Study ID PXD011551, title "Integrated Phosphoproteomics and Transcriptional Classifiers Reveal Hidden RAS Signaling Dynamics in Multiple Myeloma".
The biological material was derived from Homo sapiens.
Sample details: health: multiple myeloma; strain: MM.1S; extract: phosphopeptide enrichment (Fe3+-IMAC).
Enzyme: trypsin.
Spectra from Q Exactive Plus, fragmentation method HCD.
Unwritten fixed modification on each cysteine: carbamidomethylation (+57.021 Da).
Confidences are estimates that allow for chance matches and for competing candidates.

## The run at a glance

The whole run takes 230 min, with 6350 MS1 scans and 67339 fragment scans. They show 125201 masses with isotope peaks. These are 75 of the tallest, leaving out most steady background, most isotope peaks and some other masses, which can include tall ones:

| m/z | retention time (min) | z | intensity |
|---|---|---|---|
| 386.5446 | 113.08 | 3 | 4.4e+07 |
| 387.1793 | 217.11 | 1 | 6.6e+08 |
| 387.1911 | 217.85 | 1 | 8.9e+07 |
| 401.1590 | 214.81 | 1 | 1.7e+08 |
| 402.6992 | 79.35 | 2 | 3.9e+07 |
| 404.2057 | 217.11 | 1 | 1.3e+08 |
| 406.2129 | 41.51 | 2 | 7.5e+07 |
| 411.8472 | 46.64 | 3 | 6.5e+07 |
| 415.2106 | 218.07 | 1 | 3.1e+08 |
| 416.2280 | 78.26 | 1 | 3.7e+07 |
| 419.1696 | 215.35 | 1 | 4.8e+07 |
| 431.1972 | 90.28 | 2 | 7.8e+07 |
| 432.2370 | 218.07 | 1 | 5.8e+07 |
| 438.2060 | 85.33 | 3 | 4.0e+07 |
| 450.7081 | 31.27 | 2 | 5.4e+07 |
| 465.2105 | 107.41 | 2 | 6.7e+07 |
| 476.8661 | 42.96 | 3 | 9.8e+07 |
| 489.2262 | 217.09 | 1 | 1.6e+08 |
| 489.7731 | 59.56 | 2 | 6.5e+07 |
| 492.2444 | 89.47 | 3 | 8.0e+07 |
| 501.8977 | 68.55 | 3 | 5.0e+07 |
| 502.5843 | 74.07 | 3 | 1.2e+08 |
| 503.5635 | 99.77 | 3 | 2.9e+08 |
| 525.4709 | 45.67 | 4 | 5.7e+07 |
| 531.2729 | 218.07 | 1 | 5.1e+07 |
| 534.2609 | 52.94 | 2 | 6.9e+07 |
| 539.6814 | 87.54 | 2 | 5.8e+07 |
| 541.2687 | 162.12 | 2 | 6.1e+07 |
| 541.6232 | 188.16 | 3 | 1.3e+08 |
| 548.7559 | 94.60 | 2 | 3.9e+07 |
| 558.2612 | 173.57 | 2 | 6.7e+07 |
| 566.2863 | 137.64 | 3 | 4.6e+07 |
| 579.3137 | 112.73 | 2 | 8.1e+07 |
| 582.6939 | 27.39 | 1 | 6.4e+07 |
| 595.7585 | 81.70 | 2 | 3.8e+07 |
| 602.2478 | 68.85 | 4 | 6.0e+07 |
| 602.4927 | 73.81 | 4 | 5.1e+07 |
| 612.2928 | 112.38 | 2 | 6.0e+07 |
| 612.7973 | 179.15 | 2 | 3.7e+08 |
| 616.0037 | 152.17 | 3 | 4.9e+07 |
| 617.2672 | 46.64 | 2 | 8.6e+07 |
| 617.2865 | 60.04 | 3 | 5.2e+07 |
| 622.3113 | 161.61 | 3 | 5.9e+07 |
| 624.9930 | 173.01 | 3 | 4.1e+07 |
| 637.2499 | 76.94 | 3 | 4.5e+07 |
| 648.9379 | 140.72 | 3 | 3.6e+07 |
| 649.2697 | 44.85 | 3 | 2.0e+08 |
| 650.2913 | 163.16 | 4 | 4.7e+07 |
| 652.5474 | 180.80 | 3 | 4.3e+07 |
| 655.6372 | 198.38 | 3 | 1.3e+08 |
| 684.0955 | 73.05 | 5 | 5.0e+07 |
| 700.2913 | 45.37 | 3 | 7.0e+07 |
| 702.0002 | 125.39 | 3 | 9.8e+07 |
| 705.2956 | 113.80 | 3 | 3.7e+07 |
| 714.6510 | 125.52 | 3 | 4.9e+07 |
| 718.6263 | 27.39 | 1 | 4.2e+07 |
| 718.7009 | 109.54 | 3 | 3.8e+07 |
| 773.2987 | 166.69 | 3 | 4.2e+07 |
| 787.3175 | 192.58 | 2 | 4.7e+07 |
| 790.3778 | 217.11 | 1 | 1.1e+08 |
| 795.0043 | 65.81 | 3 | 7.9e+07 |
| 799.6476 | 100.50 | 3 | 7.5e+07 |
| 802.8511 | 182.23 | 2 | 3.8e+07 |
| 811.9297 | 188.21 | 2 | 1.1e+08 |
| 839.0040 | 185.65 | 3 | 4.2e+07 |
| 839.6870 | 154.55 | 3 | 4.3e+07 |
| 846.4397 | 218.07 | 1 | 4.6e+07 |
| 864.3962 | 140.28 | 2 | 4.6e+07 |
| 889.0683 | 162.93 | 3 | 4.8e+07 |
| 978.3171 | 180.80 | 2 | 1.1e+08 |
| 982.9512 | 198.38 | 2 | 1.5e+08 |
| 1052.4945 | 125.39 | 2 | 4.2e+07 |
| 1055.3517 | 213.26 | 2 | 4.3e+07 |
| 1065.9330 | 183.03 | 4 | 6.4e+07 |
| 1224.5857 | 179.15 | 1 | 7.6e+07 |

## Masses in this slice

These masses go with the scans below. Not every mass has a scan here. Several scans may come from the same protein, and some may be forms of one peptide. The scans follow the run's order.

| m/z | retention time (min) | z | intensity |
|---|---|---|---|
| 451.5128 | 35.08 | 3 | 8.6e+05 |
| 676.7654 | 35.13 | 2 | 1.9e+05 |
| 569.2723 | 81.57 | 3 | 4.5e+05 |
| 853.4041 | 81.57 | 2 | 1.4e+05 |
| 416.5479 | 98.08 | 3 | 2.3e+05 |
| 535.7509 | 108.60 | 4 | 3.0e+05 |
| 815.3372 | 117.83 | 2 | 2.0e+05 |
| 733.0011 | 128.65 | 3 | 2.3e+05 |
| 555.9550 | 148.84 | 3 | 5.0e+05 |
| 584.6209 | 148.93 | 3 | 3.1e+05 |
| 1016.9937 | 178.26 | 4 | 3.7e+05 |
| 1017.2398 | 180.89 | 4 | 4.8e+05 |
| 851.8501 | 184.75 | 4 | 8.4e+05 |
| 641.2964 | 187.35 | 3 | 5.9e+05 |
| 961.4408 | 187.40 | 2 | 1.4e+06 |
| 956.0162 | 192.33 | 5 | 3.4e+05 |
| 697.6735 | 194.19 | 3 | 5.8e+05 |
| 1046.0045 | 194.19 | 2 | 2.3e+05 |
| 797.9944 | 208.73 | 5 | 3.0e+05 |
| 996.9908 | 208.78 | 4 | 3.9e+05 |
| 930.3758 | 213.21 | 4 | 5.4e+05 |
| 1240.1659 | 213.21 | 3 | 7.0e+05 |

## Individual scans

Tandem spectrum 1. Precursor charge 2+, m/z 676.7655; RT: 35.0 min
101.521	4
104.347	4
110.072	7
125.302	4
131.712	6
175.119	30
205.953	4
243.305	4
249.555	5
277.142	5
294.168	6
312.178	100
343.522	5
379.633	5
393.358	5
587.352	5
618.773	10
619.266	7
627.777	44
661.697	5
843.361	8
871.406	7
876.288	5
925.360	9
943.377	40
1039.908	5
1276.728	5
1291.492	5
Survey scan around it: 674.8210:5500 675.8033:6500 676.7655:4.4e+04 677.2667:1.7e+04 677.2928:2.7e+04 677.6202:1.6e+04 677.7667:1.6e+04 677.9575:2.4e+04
Peak annotations:
ion	m/z
imm(H)	110.07
y1	175.12
y2-H2O	294.17
y2	312.18
precursor-H3PO4(2+)	627.78
y7	843.36
b9-H3PO4	943.38
Suggested sequence: EGS(+79.97)RPMMGDHR
Match probability: 90%
Next best: n/a
From: Scaffold attachment factor B2 (SAFB2, Q14151)

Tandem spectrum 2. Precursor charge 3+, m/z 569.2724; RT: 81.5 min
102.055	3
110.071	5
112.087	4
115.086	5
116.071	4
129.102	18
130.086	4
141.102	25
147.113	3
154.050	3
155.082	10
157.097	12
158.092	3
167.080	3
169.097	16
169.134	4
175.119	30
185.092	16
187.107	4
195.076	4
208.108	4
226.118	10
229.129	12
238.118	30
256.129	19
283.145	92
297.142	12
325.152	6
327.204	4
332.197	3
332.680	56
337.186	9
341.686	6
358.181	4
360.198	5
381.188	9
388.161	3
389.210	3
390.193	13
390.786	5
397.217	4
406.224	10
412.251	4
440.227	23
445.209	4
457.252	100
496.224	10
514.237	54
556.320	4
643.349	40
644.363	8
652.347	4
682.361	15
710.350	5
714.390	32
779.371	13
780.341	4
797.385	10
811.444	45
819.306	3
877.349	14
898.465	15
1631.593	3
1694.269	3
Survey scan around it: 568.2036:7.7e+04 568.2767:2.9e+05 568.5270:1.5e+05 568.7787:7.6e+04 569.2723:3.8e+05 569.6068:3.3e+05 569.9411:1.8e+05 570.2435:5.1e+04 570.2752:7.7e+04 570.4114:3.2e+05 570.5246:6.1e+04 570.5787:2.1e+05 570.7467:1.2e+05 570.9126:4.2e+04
Peak annotations:
ion	m/z
imm(R-NH3)	112.09
internal-PA-CO	141.10
internal-PG	155.08
internal-SP-CO	157.10
y1-NH3	158.09
internal-SP-H2O	167.08
internal-PA	169.10
y1	175.12
internal-SP	185.09
internal-VS	187.11
y4(2+)	229.13
internal-SPA-H2O	238.12
internal-SPA	256.13
b3	358.18
y3	360.20
y8-H2O(2+)	397.22
y8(2+)	406.22
y4-NH3	440.23
b4	445.21
y4	457.25
b5-H3PO4	514.24
y5	556.32
y6	643.35
b7-H3PO4	710.35
y7	714.39
b8-H3PO4	797.39
y8	811.44
b8-H2O	877.35
y9	898.47
Suggested sequence: RNSSS(+79.97)PVSPASVPGQR
Match probability: 95%
Next best: n/a
From: Probable E3 ubiquitin-protein ligase IRF2BPL (IRF2BPL, Q9H1B7)

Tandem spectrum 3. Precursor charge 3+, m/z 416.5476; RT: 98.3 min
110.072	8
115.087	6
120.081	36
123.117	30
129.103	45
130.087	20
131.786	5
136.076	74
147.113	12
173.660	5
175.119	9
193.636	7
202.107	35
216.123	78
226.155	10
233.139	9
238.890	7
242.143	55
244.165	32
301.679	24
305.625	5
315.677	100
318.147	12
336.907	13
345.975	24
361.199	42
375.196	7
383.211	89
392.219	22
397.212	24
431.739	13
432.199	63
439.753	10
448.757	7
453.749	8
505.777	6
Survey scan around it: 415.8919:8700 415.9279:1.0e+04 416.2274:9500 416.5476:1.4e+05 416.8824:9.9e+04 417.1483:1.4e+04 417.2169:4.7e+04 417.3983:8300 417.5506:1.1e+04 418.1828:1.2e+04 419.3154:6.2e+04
Peak annotations: no ion series assigned
Suggested sequence: no reliable match

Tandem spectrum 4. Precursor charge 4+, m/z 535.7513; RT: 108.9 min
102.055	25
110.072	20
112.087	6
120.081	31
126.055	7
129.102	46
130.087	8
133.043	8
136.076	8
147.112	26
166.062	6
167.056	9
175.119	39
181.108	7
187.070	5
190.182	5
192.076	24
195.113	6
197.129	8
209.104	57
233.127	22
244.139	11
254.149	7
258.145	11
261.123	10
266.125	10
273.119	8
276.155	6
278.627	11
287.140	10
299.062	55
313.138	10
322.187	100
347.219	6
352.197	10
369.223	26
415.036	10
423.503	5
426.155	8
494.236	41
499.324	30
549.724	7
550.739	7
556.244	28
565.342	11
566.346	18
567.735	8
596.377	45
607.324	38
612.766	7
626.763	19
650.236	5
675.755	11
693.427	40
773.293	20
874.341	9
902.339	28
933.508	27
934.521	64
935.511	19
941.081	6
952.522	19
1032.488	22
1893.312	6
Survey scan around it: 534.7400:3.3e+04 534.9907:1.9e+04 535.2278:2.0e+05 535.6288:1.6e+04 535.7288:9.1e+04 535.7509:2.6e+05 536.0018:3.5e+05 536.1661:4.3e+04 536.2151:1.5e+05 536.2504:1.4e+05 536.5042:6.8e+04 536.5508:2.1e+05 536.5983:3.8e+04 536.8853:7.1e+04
Peak annotations:
ion	m/z
imm(H)	110.07
imm(R-NH3)	112.09
imm(F)	120.08
y1-H2O	129.10
y1-NH3	130.09
imm(C(cam))	133.04
y1	147.11
a2	181.11
b2	209.10
internal-PVG	254.15
b3	266.13
y7(2+)	347.22
b4	426.16
y5	499.32
y6	596.38
b12-H3PO4(2+)	626.76
b12(2+)	675.76
y7	693.43
Suggested sequence: AHGCFQDGRS(+79.97)PGPPPPVGVK
Match probability: 90%
Next best: n/a
From: Probable E3 ubiquitin-protein ligase IRF2BPL (IRF2BPL, Q9H1B7)

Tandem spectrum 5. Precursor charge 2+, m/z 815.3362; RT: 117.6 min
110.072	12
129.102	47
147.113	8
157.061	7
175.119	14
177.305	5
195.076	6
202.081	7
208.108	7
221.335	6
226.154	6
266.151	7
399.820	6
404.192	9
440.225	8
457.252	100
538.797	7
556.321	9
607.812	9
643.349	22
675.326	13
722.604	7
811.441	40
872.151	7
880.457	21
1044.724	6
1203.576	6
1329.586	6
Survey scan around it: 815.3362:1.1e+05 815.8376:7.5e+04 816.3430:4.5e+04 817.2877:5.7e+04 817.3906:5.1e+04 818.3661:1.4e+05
Against scan 2, this peptide measures about 76.14 Da lighter. The peaks in common include scan 2's y1, y4, y5, y6 and y8.
Peak annotations:
ion	m/z
y1	175.12
b2	202.08
y4-NH3	440.23
y4	457.25
y11-H3PO4(2+)	538.80
y5	556.32
y6	643.35
y8	811.44
y9-H3PO4	880.46
Suggested sequence: NSSS(+79.97)PVS(+79.97)PASVPGQR
Match probability: 75%
Next best: NSS(+79.97)SPVS(+79.97)PASVPGQR [20%]
From: Probable E3 ubiquitin-protein ligase IRF2BPL (IRF2BPL, Q9H1B7)

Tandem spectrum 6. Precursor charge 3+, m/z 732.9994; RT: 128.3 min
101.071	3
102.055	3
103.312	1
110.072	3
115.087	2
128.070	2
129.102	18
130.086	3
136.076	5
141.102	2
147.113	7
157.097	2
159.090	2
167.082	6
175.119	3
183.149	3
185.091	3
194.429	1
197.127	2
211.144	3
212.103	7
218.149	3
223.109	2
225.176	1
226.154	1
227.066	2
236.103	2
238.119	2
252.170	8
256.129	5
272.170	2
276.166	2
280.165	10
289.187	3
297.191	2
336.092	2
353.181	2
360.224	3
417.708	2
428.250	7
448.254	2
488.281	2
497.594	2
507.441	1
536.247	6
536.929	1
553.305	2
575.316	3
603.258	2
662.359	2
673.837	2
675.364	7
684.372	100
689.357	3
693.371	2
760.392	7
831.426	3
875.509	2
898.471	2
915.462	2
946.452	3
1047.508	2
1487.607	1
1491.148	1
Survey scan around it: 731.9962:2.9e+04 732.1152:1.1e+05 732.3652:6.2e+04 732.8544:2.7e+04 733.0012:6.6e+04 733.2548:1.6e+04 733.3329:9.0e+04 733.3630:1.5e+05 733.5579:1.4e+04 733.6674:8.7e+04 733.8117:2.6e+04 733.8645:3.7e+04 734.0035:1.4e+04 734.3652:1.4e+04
Peak annotations:
ion	m/z
imm(Q)	101.07
y1-H2O	129.10
y1-NH3	130.09
y1	147.11
y2	218.15
b3-H3PO4	256.13
y3	289.19
b3-H2O	336.09
b4-H3PO4	353.18
y4	360.22
y5	488.28
y6	575.32
y7	689.36
y8	760.39
y9	831.43
y10	946.45
y11	1047.51
Suggested sequence: VSS(+79.97)PLPSPSAM(+15.99)TDAANSQAAAK
Match probability: 55%
Next best: VSSPLPS(+79.97)PSAM(+15.99)TDAANSQAAAK [25%]; VS(+79.97)SPLPSPSAM(+15.99)TDAANSQAAAK [10%]; VSSPLPSPS(+79.97)AM(+15.99)TDAANSQAAAK [5%]
From: Transcriptional repressor p66-beta (GATAD2B, Q8WXI9)

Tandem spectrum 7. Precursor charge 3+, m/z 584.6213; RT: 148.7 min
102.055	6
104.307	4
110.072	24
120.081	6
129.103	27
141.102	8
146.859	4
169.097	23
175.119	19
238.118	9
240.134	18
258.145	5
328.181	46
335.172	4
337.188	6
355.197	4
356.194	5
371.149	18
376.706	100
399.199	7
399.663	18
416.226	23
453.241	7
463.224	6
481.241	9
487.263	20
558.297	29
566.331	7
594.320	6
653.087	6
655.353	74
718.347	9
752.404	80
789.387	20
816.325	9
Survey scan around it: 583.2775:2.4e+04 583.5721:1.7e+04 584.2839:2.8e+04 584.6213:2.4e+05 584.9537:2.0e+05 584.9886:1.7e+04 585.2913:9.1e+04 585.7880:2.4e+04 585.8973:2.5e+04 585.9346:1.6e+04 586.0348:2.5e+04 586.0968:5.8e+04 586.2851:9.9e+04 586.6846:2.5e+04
Peak annotations:
ion	m/z
a2	141.10
b2	169.10
y1	175.12
b3-H3PO4	238.12
internal-PAA	240.13
y7(2+)	328.18
internal-PPAA	337.19
y8(2+)	376.71
y4-NH3	399.20
y4	416.23
internal-PPGTGA	481.24
y5	487.26
y6	558.30
y7	655.35
b9-H3PO4	718.35
y8	752.40
b10-H3PO4	789.39
b9	816.33
Suggested sequence: APS(+79.97)APPGTGALPPAAPSGR
Match probability: 70%
Next best: APSAPPGT(+79.97)GALPPAAPSGR [30%]
From: Probable E3 ubiquitin-protein ligase IRF2BPL (IRF2BPL, Q9H1B7)

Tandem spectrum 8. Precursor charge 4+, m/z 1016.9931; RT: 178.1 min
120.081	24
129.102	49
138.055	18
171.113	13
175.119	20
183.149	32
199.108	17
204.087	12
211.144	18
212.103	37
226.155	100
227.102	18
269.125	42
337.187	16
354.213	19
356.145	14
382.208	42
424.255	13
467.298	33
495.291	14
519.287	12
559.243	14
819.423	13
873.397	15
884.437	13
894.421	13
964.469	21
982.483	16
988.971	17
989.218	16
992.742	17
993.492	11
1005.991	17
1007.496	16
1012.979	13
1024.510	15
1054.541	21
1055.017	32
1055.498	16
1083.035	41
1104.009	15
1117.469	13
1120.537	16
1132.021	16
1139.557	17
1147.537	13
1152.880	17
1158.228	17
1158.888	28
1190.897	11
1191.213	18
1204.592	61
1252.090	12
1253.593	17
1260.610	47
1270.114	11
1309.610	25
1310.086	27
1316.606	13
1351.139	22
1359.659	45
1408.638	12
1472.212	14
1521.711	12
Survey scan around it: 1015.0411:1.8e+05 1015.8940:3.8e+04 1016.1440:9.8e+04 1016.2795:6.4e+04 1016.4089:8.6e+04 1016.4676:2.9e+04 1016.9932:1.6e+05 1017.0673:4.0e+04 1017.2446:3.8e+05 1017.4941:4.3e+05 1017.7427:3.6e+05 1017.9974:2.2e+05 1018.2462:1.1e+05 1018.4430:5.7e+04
Peak annotations:
ion	m/z
imm(F)	120.08
internal-GL	171.11
y1	175.12
a2	183.15
internal-PT	199.11
b2	211.14
internal-PN	212.10
internal-PK	226.16
internal-PE	227.10
internal-PNG	269.13
a4	354.21
internal-PEE	356.15
b4	382.21
internal-PKPT	424.26
a5	467.30
b5	495.29
y5	519.29
y9	819.42
y25(3+)	873.40
y11	993.49
y20-H3PO4(2+)	1005.99
b11-NH3	1007.50
b11	1024.51
y21-H3PO4(2+)	1054.54
b22-H2O(2+)	1083.04
y32(3+)	1120.54
y22(2+)	1132.02
b23-H2O(2+)	1139.56
y23-H3PO4(2+)	1147.54
y33(3+)	1152.88
y35(3+)	1190.90
y13	1204.59
y25-H3PO4(2+)	1260.61
y25(2+)	1309.61
y27-H3PO4(2+)	1359.66
y27(2+)	1408.64
y29-H3PO4(2+)	1472.21
Suggested sequence: LPNGLGGPNGFPKPTPEEGPPELNRQS(+79.97)PNSSSAAASVASR
Match probability: 90%
Next best: n/a
From: Probable E3 ubiquitin-protein ligase IRF2BPL (IRF2BPL, Q9H1B7)

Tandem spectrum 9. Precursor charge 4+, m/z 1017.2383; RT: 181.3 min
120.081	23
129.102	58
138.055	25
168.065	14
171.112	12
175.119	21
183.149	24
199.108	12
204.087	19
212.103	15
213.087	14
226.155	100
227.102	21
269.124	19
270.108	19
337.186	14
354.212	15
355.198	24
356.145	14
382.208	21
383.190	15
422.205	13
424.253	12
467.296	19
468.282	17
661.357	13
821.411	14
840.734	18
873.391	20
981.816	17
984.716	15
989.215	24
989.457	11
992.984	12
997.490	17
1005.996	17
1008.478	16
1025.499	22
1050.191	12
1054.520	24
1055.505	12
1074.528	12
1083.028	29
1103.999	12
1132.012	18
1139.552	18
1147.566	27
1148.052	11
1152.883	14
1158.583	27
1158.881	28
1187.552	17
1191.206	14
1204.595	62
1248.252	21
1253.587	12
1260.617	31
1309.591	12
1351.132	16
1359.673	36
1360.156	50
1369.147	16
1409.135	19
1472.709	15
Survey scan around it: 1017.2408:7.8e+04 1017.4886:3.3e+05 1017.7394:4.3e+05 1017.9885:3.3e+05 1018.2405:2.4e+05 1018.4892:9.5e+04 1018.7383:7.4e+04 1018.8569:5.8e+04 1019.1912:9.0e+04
Peak annotations:
ion	m/z
imm(F)	120.08
y1	175.12
a2	183.15
internal-GGP	212.10
internal-PNG	269.12
a4	354.21
internal-PEE	356.15
b4	382.21
internal-PKPT	424.25
y7	661.36
y25(3+)	873.39
y20-H3PO4(2+)	1006.00
y21-H3PO4(2+)	1054.52
b22-H2O(2+)	1083.03
y22(2+)	1132.01
y23-H3PO4(2+)	1147.57
y33(3+)	1152.88
y13-NH3	1187.55
y13	1204.60
y25-H3PO4(2+)	1260.62
y25(2+)	1309.59
y26-H2O(2+)	1351.13
y27-H3PO4(2+)	1359.67
y28(2+)	1472.71
Suggested sequence: LPNGLGGPNGFPKPTPEEGPPELNRQS(+79.97)PNSSSAAASVASR as its M+1 isotope
Match probability: 45%
Next best: n/a
From: Probable E3 ubiquitin-protein ligase IRF2BPL (IRF2BPL, Q9H1B7), if the peptide is right

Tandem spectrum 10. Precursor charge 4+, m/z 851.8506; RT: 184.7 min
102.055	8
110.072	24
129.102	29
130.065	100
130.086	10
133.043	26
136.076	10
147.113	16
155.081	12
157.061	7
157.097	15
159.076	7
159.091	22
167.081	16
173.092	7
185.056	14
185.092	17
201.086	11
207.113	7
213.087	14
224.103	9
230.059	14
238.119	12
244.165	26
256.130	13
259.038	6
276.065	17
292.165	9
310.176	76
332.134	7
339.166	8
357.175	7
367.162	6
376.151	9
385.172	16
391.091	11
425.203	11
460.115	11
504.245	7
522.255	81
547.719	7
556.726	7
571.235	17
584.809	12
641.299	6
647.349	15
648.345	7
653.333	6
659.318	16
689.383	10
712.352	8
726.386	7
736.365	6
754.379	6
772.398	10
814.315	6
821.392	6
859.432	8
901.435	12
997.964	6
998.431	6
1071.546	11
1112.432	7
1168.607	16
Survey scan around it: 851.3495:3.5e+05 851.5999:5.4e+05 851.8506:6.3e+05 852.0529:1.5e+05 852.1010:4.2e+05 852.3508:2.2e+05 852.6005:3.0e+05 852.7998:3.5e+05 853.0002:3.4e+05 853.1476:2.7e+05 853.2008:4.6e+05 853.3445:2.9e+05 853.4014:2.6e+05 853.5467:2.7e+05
Peak annotations:
ion	m/z
imm(E)	102.06
imm(H)	110.07
y1-H2O	129.10
y1-NH3	130.09
a1	133.04
imm(Y)	136.08
y1	147.11
internal-PG	155.08
internal-PS-CO	157.10
internal-SA	159.08
imm(W)	159.09
internal-PS-H2O	167.08
internal-AE-CO	173.09
internal-PS	185.09
internal-AE	201.09
internal-PD	213.09
internal-PSA-H2O	238.12
internal-PSA	256.13
b2	276.07
y2-H2O	292.17
y2	310.18
internal-TPSA	357.18
internal-PDY	376.15
internal-PSAE	385.17
b3	391.09
y3	425.20
b4-H3PO4	460.12
y4-H2O	504.25
y4	522.26
b10-H3PO4(2+)	556.73
internal-PSAEAD	571.24
y10(2+)	584.81
y5-H2O	641.30
internal-PGLELH	647.35
internal-PRTPSN	653.33
y5	659.32
y12-H3PO4(2+)	712.35
y6	772.40
b7-H3PO4	814.32
y7	901.44
y9	1071.55
b10-H3PO4	1112.43
y10	1168.61
Suggested sequence: CDDS(+79.97)PRTPSNTPSAEADWS(+79.97)PGLELHPDYK as its M+2 isotope
Match probability: 60%
Next best: CDDSPRT(+79.97)PSNTPSAEADWS(+79.97)PGLELHPDYK as its M+2 isotope [15%]; CDDS(+79.97)PRTPSNT(+79.97)PSAEADWSPGLELHPDYK as its M+2 isotope [10%]
From: Deoxynucleoside triphosphate triphosphohydrolase SAMHD1 (SAMHD1, Q9Y3Z3)

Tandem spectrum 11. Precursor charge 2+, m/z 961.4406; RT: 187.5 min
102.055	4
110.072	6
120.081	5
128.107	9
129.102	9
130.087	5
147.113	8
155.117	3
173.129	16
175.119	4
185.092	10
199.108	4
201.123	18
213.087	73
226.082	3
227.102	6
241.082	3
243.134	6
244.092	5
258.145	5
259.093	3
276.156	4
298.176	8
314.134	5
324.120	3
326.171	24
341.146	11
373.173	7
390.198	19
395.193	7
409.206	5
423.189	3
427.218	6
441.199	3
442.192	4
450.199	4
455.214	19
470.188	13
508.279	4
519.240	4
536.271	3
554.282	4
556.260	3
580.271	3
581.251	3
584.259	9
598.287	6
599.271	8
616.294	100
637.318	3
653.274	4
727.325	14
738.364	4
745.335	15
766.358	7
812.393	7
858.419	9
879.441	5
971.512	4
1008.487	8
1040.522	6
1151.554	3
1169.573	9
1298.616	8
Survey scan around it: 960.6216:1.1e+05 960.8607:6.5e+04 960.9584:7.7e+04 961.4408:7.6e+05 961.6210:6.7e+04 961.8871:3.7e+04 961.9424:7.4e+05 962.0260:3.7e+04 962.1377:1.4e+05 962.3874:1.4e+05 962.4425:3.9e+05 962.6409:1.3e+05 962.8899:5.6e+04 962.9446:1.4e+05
Peak annotations:
ion	m/z
imm(E)	102.06
y1-H2O	129.10
y1-NH3	130.09
y1	147.11
a2	173.13
internal-PD-CO	185.09
internal-TP	199.11
b2	201.12
internal-PD	213.09
internal-EN-H2O	226.08
internal-EP	227.10
internal-EE-H2O	241.08
internal-IE	243.13
internal-EN	244.09
y2-H2O	258.15
internal-EE	259.09
y2	276.16
b3	298.18
internal-TPD	314.13
internal-PDI	326.17
internal-PEN	341.15
y3-NH3	373.17
y3	390.20
b4-H2O	395.19
internal-TPDI	427.22
internal-PDIE	455.21
internal-EPEN	470.19
b5-H2O	508.28
y4	519.24
internal-PDIEE	584.26
y5-H2O	598.29
y5-NH3	599.27
y5	616.29
b6-H2O	637.32
y6-H2O	727.33
y6	745.34
b7-H2O	766.36
y14-H3PO4(2+)	812.39
y7	858.42
y8	971.51
y9-H3PO4	1040.52
y10-H3PO4	1169.57
y11-H3PO4	1298.62
Suggested sequence: VTPDIEES(+79.97)LLEPENEK
Match probability: 99%
Next best: n/a
From: Scaffold attachment factor B2 (SAFB2, Q14151)

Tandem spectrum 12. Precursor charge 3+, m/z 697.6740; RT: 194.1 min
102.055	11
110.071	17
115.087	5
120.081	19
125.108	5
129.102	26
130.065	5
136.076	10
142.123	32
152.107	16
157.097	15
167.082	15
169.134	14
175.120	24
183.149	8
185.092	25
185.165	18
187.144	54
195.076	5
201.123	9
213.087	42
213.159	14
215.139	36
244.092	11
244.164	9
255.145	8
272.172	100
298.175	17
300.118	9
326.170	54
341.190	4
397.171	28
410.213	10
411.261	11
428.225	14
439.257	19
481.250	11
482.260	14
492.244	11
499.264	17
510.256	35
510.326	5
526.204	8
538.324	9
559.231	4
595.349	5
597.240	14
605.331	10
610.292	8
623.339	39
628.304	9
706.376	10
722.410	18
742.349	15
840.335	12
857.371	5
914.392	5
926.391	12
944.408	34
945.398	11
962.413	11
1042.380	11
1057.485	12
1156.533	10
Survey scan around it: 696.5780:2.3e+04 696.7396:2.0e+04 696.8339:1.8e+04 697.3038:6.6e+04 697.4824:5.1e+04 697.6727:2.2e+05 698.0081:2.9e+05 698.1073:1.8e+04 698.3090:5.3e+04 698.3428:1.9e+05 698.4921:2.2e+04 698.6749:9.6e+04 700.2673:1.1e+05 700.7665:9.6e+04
Peak annotations:
ion	m/z
imm(E)	102.06
y1	175.12
a2	187.14
b2	215.14
y2-NH3	255.15
y2	272.17
internal-SPD	300.12
internal-PDI	326.17
y3-H3PO4	341.19
internal-PSPD	397.17
y4-H3PO4	428.23
internal-PDII	439.26
y5-H3PO4	499.26
internal-PSPDI	510.26
y4	526.20
internal-PDIIV	538.32
y5	597.24
internal-PSPDII	623.34
y6-H3PO4	628.30
b7-H2O	706.38
y7-H3PO4	742.35
y7	840.34
y8-H3PO4	857.37
y9-H3PO4	944.41
y9	1042.38
y10-H3PO4	1057.49
Suggested sequence: LTPSPDIIVLSDNEASS(+79.97)PR
Match probability: 98%
Next best: n/a
From: Transcriptional repressor p66-beta (GATAD2B, Q8WXI9)

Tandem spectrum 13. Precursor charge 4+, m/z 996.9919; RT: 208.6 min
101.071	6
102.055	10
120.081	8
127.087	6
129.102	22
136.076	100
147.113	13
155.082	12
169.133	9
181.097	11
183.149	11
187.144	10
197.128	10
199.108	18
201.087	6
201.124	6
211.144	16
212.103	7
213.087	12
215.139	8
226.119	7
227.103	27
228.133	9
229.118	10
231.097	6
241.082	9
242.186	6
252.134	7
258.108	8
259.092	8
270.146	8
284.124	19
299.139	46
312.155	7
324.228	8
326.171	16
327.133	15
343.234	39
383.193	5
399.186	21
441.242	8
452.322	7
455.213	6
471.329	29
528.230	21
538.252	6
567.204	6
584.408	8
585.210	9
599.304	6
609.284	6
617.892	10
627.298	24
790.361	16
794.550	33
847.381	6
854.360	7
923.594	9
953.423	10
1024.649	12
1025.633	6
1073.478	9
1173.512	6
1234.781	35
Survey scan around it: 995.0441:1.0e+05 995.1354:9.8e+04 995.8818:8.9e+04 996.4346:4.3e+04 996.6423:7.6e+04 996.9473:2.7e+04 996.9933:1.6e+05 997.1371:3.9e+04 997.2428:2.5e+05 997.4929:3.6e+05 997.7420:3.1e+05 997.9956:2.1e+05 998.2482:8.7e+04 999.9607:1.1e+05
Peak annotations:
ion	m/z
imm(Q)	101.07
imm(E)	102.06
internal-GP-CO	127.09
y1-H2O	129.10
imm(Y)	136.08
y1	147.11
internal-GP	155.08
internal-PV-CO	169.13
internal-PT-H2O	181.10
internal-PL-CO	183.15
internal-LT-CO	187.14
internal-PV	197.13
internal-PT	199.11
internal-AE	201.09
internal-EV-CO	201.12
internal-PL	211.14
internal-TE-H2O	213.09
internal-LT	215.14
internal-QP	226.12
internal-PE	227.10
internal-VQ	228.13
internal-EV	229.12
internal-TE	231.10
internal-EE-H2O	241.08
internal-IK	242.19
internal-PTA-H2O	252.13
internal-QE	258.11
internal-EE	259.09
internal-PTA	270.15
internal-GPE	284.12
a2	299.14
internal-PII	324.23
internal-PEV	326.17
b2	327.13
y3	343.23
internal-GPEV	383.19
internal-PTAE	399.19
internal-PIIK	452.32
internal-PEVE	455.21
y4	471.33
internal-PTAEE	528.23
y5	584.41
y11(2+)	617.89
internal-PTAEEV	627.30
y7	794.55
b7	854.36
y8	923.59
b8	953.42
y9	1024.65
b10	1173.51
y11	1234.78
Suggested sequence: YYPTAEEVYGPEVET(+79.97)IVQEEDTQPLTEPIIKPVK
Match probability: 50%
Next best: YYPTAEEVYGPEVETIVQEEDT(+79.97)QPLTEPIIKPVK [20%]; YYPTAEEVY(+79.97)GPEVETIVQEEDTQPLTEPIIKPVK [15%]
From: 116 kDa U5 small nuclear ribonucleoprotein component (EFTUD2, Q15029)

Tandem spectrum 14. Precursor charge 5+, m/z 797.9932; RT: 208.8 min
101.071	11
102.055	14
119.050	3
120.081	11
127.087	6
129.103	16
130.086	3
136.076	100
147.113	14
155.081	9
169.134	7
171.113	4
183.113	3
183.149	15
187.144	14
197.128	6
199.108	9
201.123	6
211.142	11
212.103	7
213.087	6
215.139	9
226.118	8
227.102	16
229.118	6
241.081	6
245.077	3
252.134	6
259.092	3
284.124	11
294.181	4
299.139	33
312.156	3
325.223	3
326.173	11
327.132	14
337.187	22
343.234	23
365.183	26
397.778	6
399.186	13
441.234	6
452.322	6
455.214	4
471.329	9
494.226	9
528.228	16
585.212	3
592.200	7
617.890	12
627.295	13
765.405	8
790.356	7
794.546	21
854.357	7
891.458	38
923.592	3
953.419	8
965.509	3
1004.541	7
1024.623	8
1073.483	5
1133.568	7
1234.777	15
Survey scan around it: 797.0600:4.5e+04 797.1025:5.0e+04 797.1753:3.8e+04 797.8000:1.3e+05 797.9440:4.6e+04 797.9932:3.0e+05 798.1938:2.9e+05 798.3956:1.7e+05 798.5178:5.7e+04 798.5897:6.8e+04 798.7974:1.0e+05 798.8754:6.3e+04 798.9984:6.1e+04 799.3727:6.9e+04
Peak annotations:
ion	m/z
imm(Q)	101.07
imm(E)	102.06
y1-H2O	129.10
y1-NH3	130.09
imm(Y)	136.08
y1	147.11
internal-GPE	284.12
a2	299.14
y3-H2O	325.22
internal-PEV	326.17
b2	327.13
y3	343.23
y7(2+)	397.78
internal-PTAE	399.19
internal-PLTE	441.23
internal-PIIK	452.32
internal-PEVE	455.21
y4	471.33
internal-PTAEE	528.23
y11(2+)	617.89
internal-PTAEEV	627.30
y7	794.55
b7	854.36
y8	923.59
b8	953.42
y11	1234.78
Suggested sequence: YYPTAEEVY(+79.97)GPEVETIVQEEDTQPLTEPIIKPVK as its M+1 isotope
Match probability: 40%
Next best: YYPTAEEVYGPEVET(+79.97)IVQEEDTQPLTEPIIKPVK as its M+1 isotope [25%]; YYPTAEEVYGPEVETIVQEEDT(+79.97)QPLTEPIIKPVK as its M+1 isotope [20%]
From: 116 kDa U5 small nuclear ribonucleoprotein component (EFTUD2, Q15029)

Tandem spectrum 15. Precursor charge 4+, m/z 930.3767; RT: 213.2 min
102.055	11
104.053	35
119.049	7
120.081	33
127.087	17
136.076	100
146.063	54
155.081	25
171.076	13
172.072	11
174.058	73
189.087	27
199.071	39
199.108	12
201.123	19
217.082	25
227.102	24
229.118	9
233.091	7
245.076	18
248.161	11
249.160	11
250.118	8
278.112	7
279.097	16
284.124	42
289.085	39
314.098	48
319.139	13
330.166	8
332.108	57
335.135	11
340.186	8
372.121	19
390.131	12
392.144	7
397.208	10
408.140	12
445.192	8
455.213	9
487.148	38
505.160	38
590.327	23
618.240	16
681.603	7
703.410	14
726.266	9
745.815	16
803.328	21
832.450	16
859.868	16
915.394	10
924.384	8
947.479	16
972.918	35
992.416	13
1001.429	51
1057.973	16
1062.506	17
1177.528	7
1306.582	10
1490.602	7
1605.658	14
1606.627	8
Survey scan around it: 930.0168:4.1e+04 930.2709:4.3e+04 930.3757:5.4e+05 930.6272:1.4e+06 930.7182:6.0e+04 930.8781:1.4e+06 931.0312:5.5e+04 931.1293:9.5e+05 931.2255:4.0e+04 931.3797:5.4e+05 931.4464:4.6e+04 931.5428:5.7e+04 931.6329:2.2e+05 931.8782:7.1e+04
Peak annotations:
ion	m/z
imm(E)	102.06
imm(M)	104.05
imm(F)	120.08
internal-GP-CO	127.09
imm(Y)	136.08
a1	146.06
internal-GP	155.08
internal-GN	172.07
b1	174.06
internal-DT-CO	189.09
internal-DT-H2O	199.07
internal-PE-CO	199.11
internal-DL-CO	201.12
internal-DT	217.08
internal-PE	227.10
internal-DL	229.12
internal-DE	245.08
y2	248.16
internal-NY-CO	250.12
internal-NY	278.11
internal-YD	279.10
internal-GPE	284.12
b2	289.09
internal-DTD-H2O	314.10
internal-FGN	319.14
internal-TDL	330.17
internal-DTD	332.11
internal-GNY	335.14
internal-PEL	340.19
b3-H2O	372.12
b3	390.13
internal-DEF	392.14
internal-IGPE	397.21
internal-YDE	408.14
internal-DTDL	445.19
internal-PELD	455.21
b4-H2O	487.15
b4	505.16
y5	590.33
b5	618.24
y17(3+)	681.60
y6	703.41
y13-H3PO4(2+)	745.82
y14-H3PO4(2+)	803.33
y7	832.45
y15-H3PO4(2+)	859.87
y16-H3PO4(2+)	924.38
y8	947.48
y17-H3PO4(2+)	972.92
y18-H3PO4(2+)	1001.43
y19-H3PO4(2+)	1057.97
y9	1062.51
y10	1177.53
y11	1306.58
y14-H3PO4	1605.66
Suggested sequence: (+42.01)-MDTDLYDEFGNYIGPELDS(+79.97)DEDDDELGRETK
Match probability: 99%
Next best: n/a
From: 116 kDa U5 small nuclear ribonucleoprotein component (EFTUD2, Q15029)

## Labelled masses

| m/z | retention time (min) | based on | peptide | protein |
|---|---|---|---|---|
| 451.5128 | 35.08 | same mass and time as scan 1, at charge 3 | EGS(+79.97)RPMMGDHR | SAFB2 |
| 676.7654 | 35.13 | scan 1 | EGS(+79.97)RPMMGDHR | SAFB2 |
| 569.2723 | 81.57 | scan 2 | RNSSS(+79.97)PVSPASVPGQR | IRF2BPL |
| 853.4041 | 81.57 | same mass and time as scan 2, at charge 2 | RNSSS(+79.97)PVSPASVPGQR | IRF2BPL |
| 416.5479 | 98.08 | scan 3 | no label | - |
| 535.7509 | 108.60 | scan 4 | AHGCFQDGRS(+79.97)PGPPPPVGVK | IRF2BPL |
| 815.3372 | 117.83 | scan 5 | NSSS(+79.97)PVS(+79.97)PASVPGQR (site uncertain) | IRF2BPL |
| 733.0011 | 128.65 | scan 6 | VSS(+79.97)PLPSPSAM(+15.99)TDAANSQAAAK (site uncertain) | GATAD2B |
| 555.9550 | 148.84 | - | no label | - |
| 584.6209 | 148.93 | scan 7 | APS(+79.97)APPGTGALPPAAPSGR (site uncertain) | IRF2BPL |
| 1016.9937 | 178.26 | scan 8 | LPNGLGGPNGFPKPTPEEGPPELNRQS(+79.97)PNSSSAAASVASR | IRF2BPL |
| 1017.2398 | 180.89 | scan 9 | LPNGLGGPNGFPKPTPEEGPPELNRQS(+79.97)PNSSSAAASVASR as its M+1 isotope (only a guess) | IRF2BPL, if the peptide is right |
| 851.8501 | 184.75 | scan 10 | CDDS(+79.97)PRTPSNTPSAEADWS(+79.97)PGLELHPDYK as its M+2 isotope (site uncertain) | SAMHD1 |
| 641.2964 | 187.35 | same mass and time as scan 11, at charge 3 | VTPDIEES(+79.97)LLEPENEK | SAFB2 |
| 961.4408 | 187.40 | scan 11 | VTPDIEES(+79.97)LLEPENEK | SAFB2 |
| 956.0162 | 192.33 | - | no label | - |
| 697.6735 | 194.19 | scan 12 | LTPSPDIIVLSDNEASS(+79.97)PR | GATAD2B |
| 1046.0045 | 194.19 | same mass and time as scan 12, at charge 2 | LTPSPDIIVLSDNEASS(+79.97)PR | GATAD2B |
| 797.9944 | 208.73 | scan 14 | YYPTAEEVY(+79.97)GPEVETIVQEEDTQPLTEPIIKPVK as its M+1 isotope (site uncertain) | EFTUD2 |
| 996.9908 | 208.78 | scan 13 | YYPTAEEVYGPEVET(+79.97)IVQEEDTQPLTEPIIKPVK (site uncertain) | EFTUD2 |
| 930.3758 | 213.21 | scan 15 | (+42.01)-MDTDLYDEFGNYIGPELDS(+79.97)DEDDDELGRETK | EFTUD2 |
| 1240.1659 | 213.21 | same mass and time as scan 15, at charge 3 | (+42.01)-MDTDLYDEFGNYIGPELDS(+79.97)DEDDDELGRETK | EFTUD2 |

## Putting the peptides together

- Scans 1 and 11: 2 peptides of Scaffold attachment factor B2 (SAFB2, Q14151). These scans cover residues 200-215 and 785-795 of its 953 residues.
- Scans 2, 4, 5, 7 and 8: 5 peptides of Probable E3 ubiquitin-protein ligase IRF2BPL (IRF2BPL, Q9H1B7). These scans cover residues 60-79, 189-228, 517-535 and 655-670 of its 796 residues. Scan 9 may belong here too.
- Scans 6 and 12: 2 peptides of Transcriptional repressor p66-beta (GATAD2B, Q8WXI9). These scans cover residues 119-137 and 332-353 of its 593 residues.
- Scans 13, 14 and 15: 2 peptides of 116 kDa U5 small nuclear ribonucleoprotein component (EFTUD2, Q15029). These scans cover residues 1-31 and 65-98 of its 972 residues.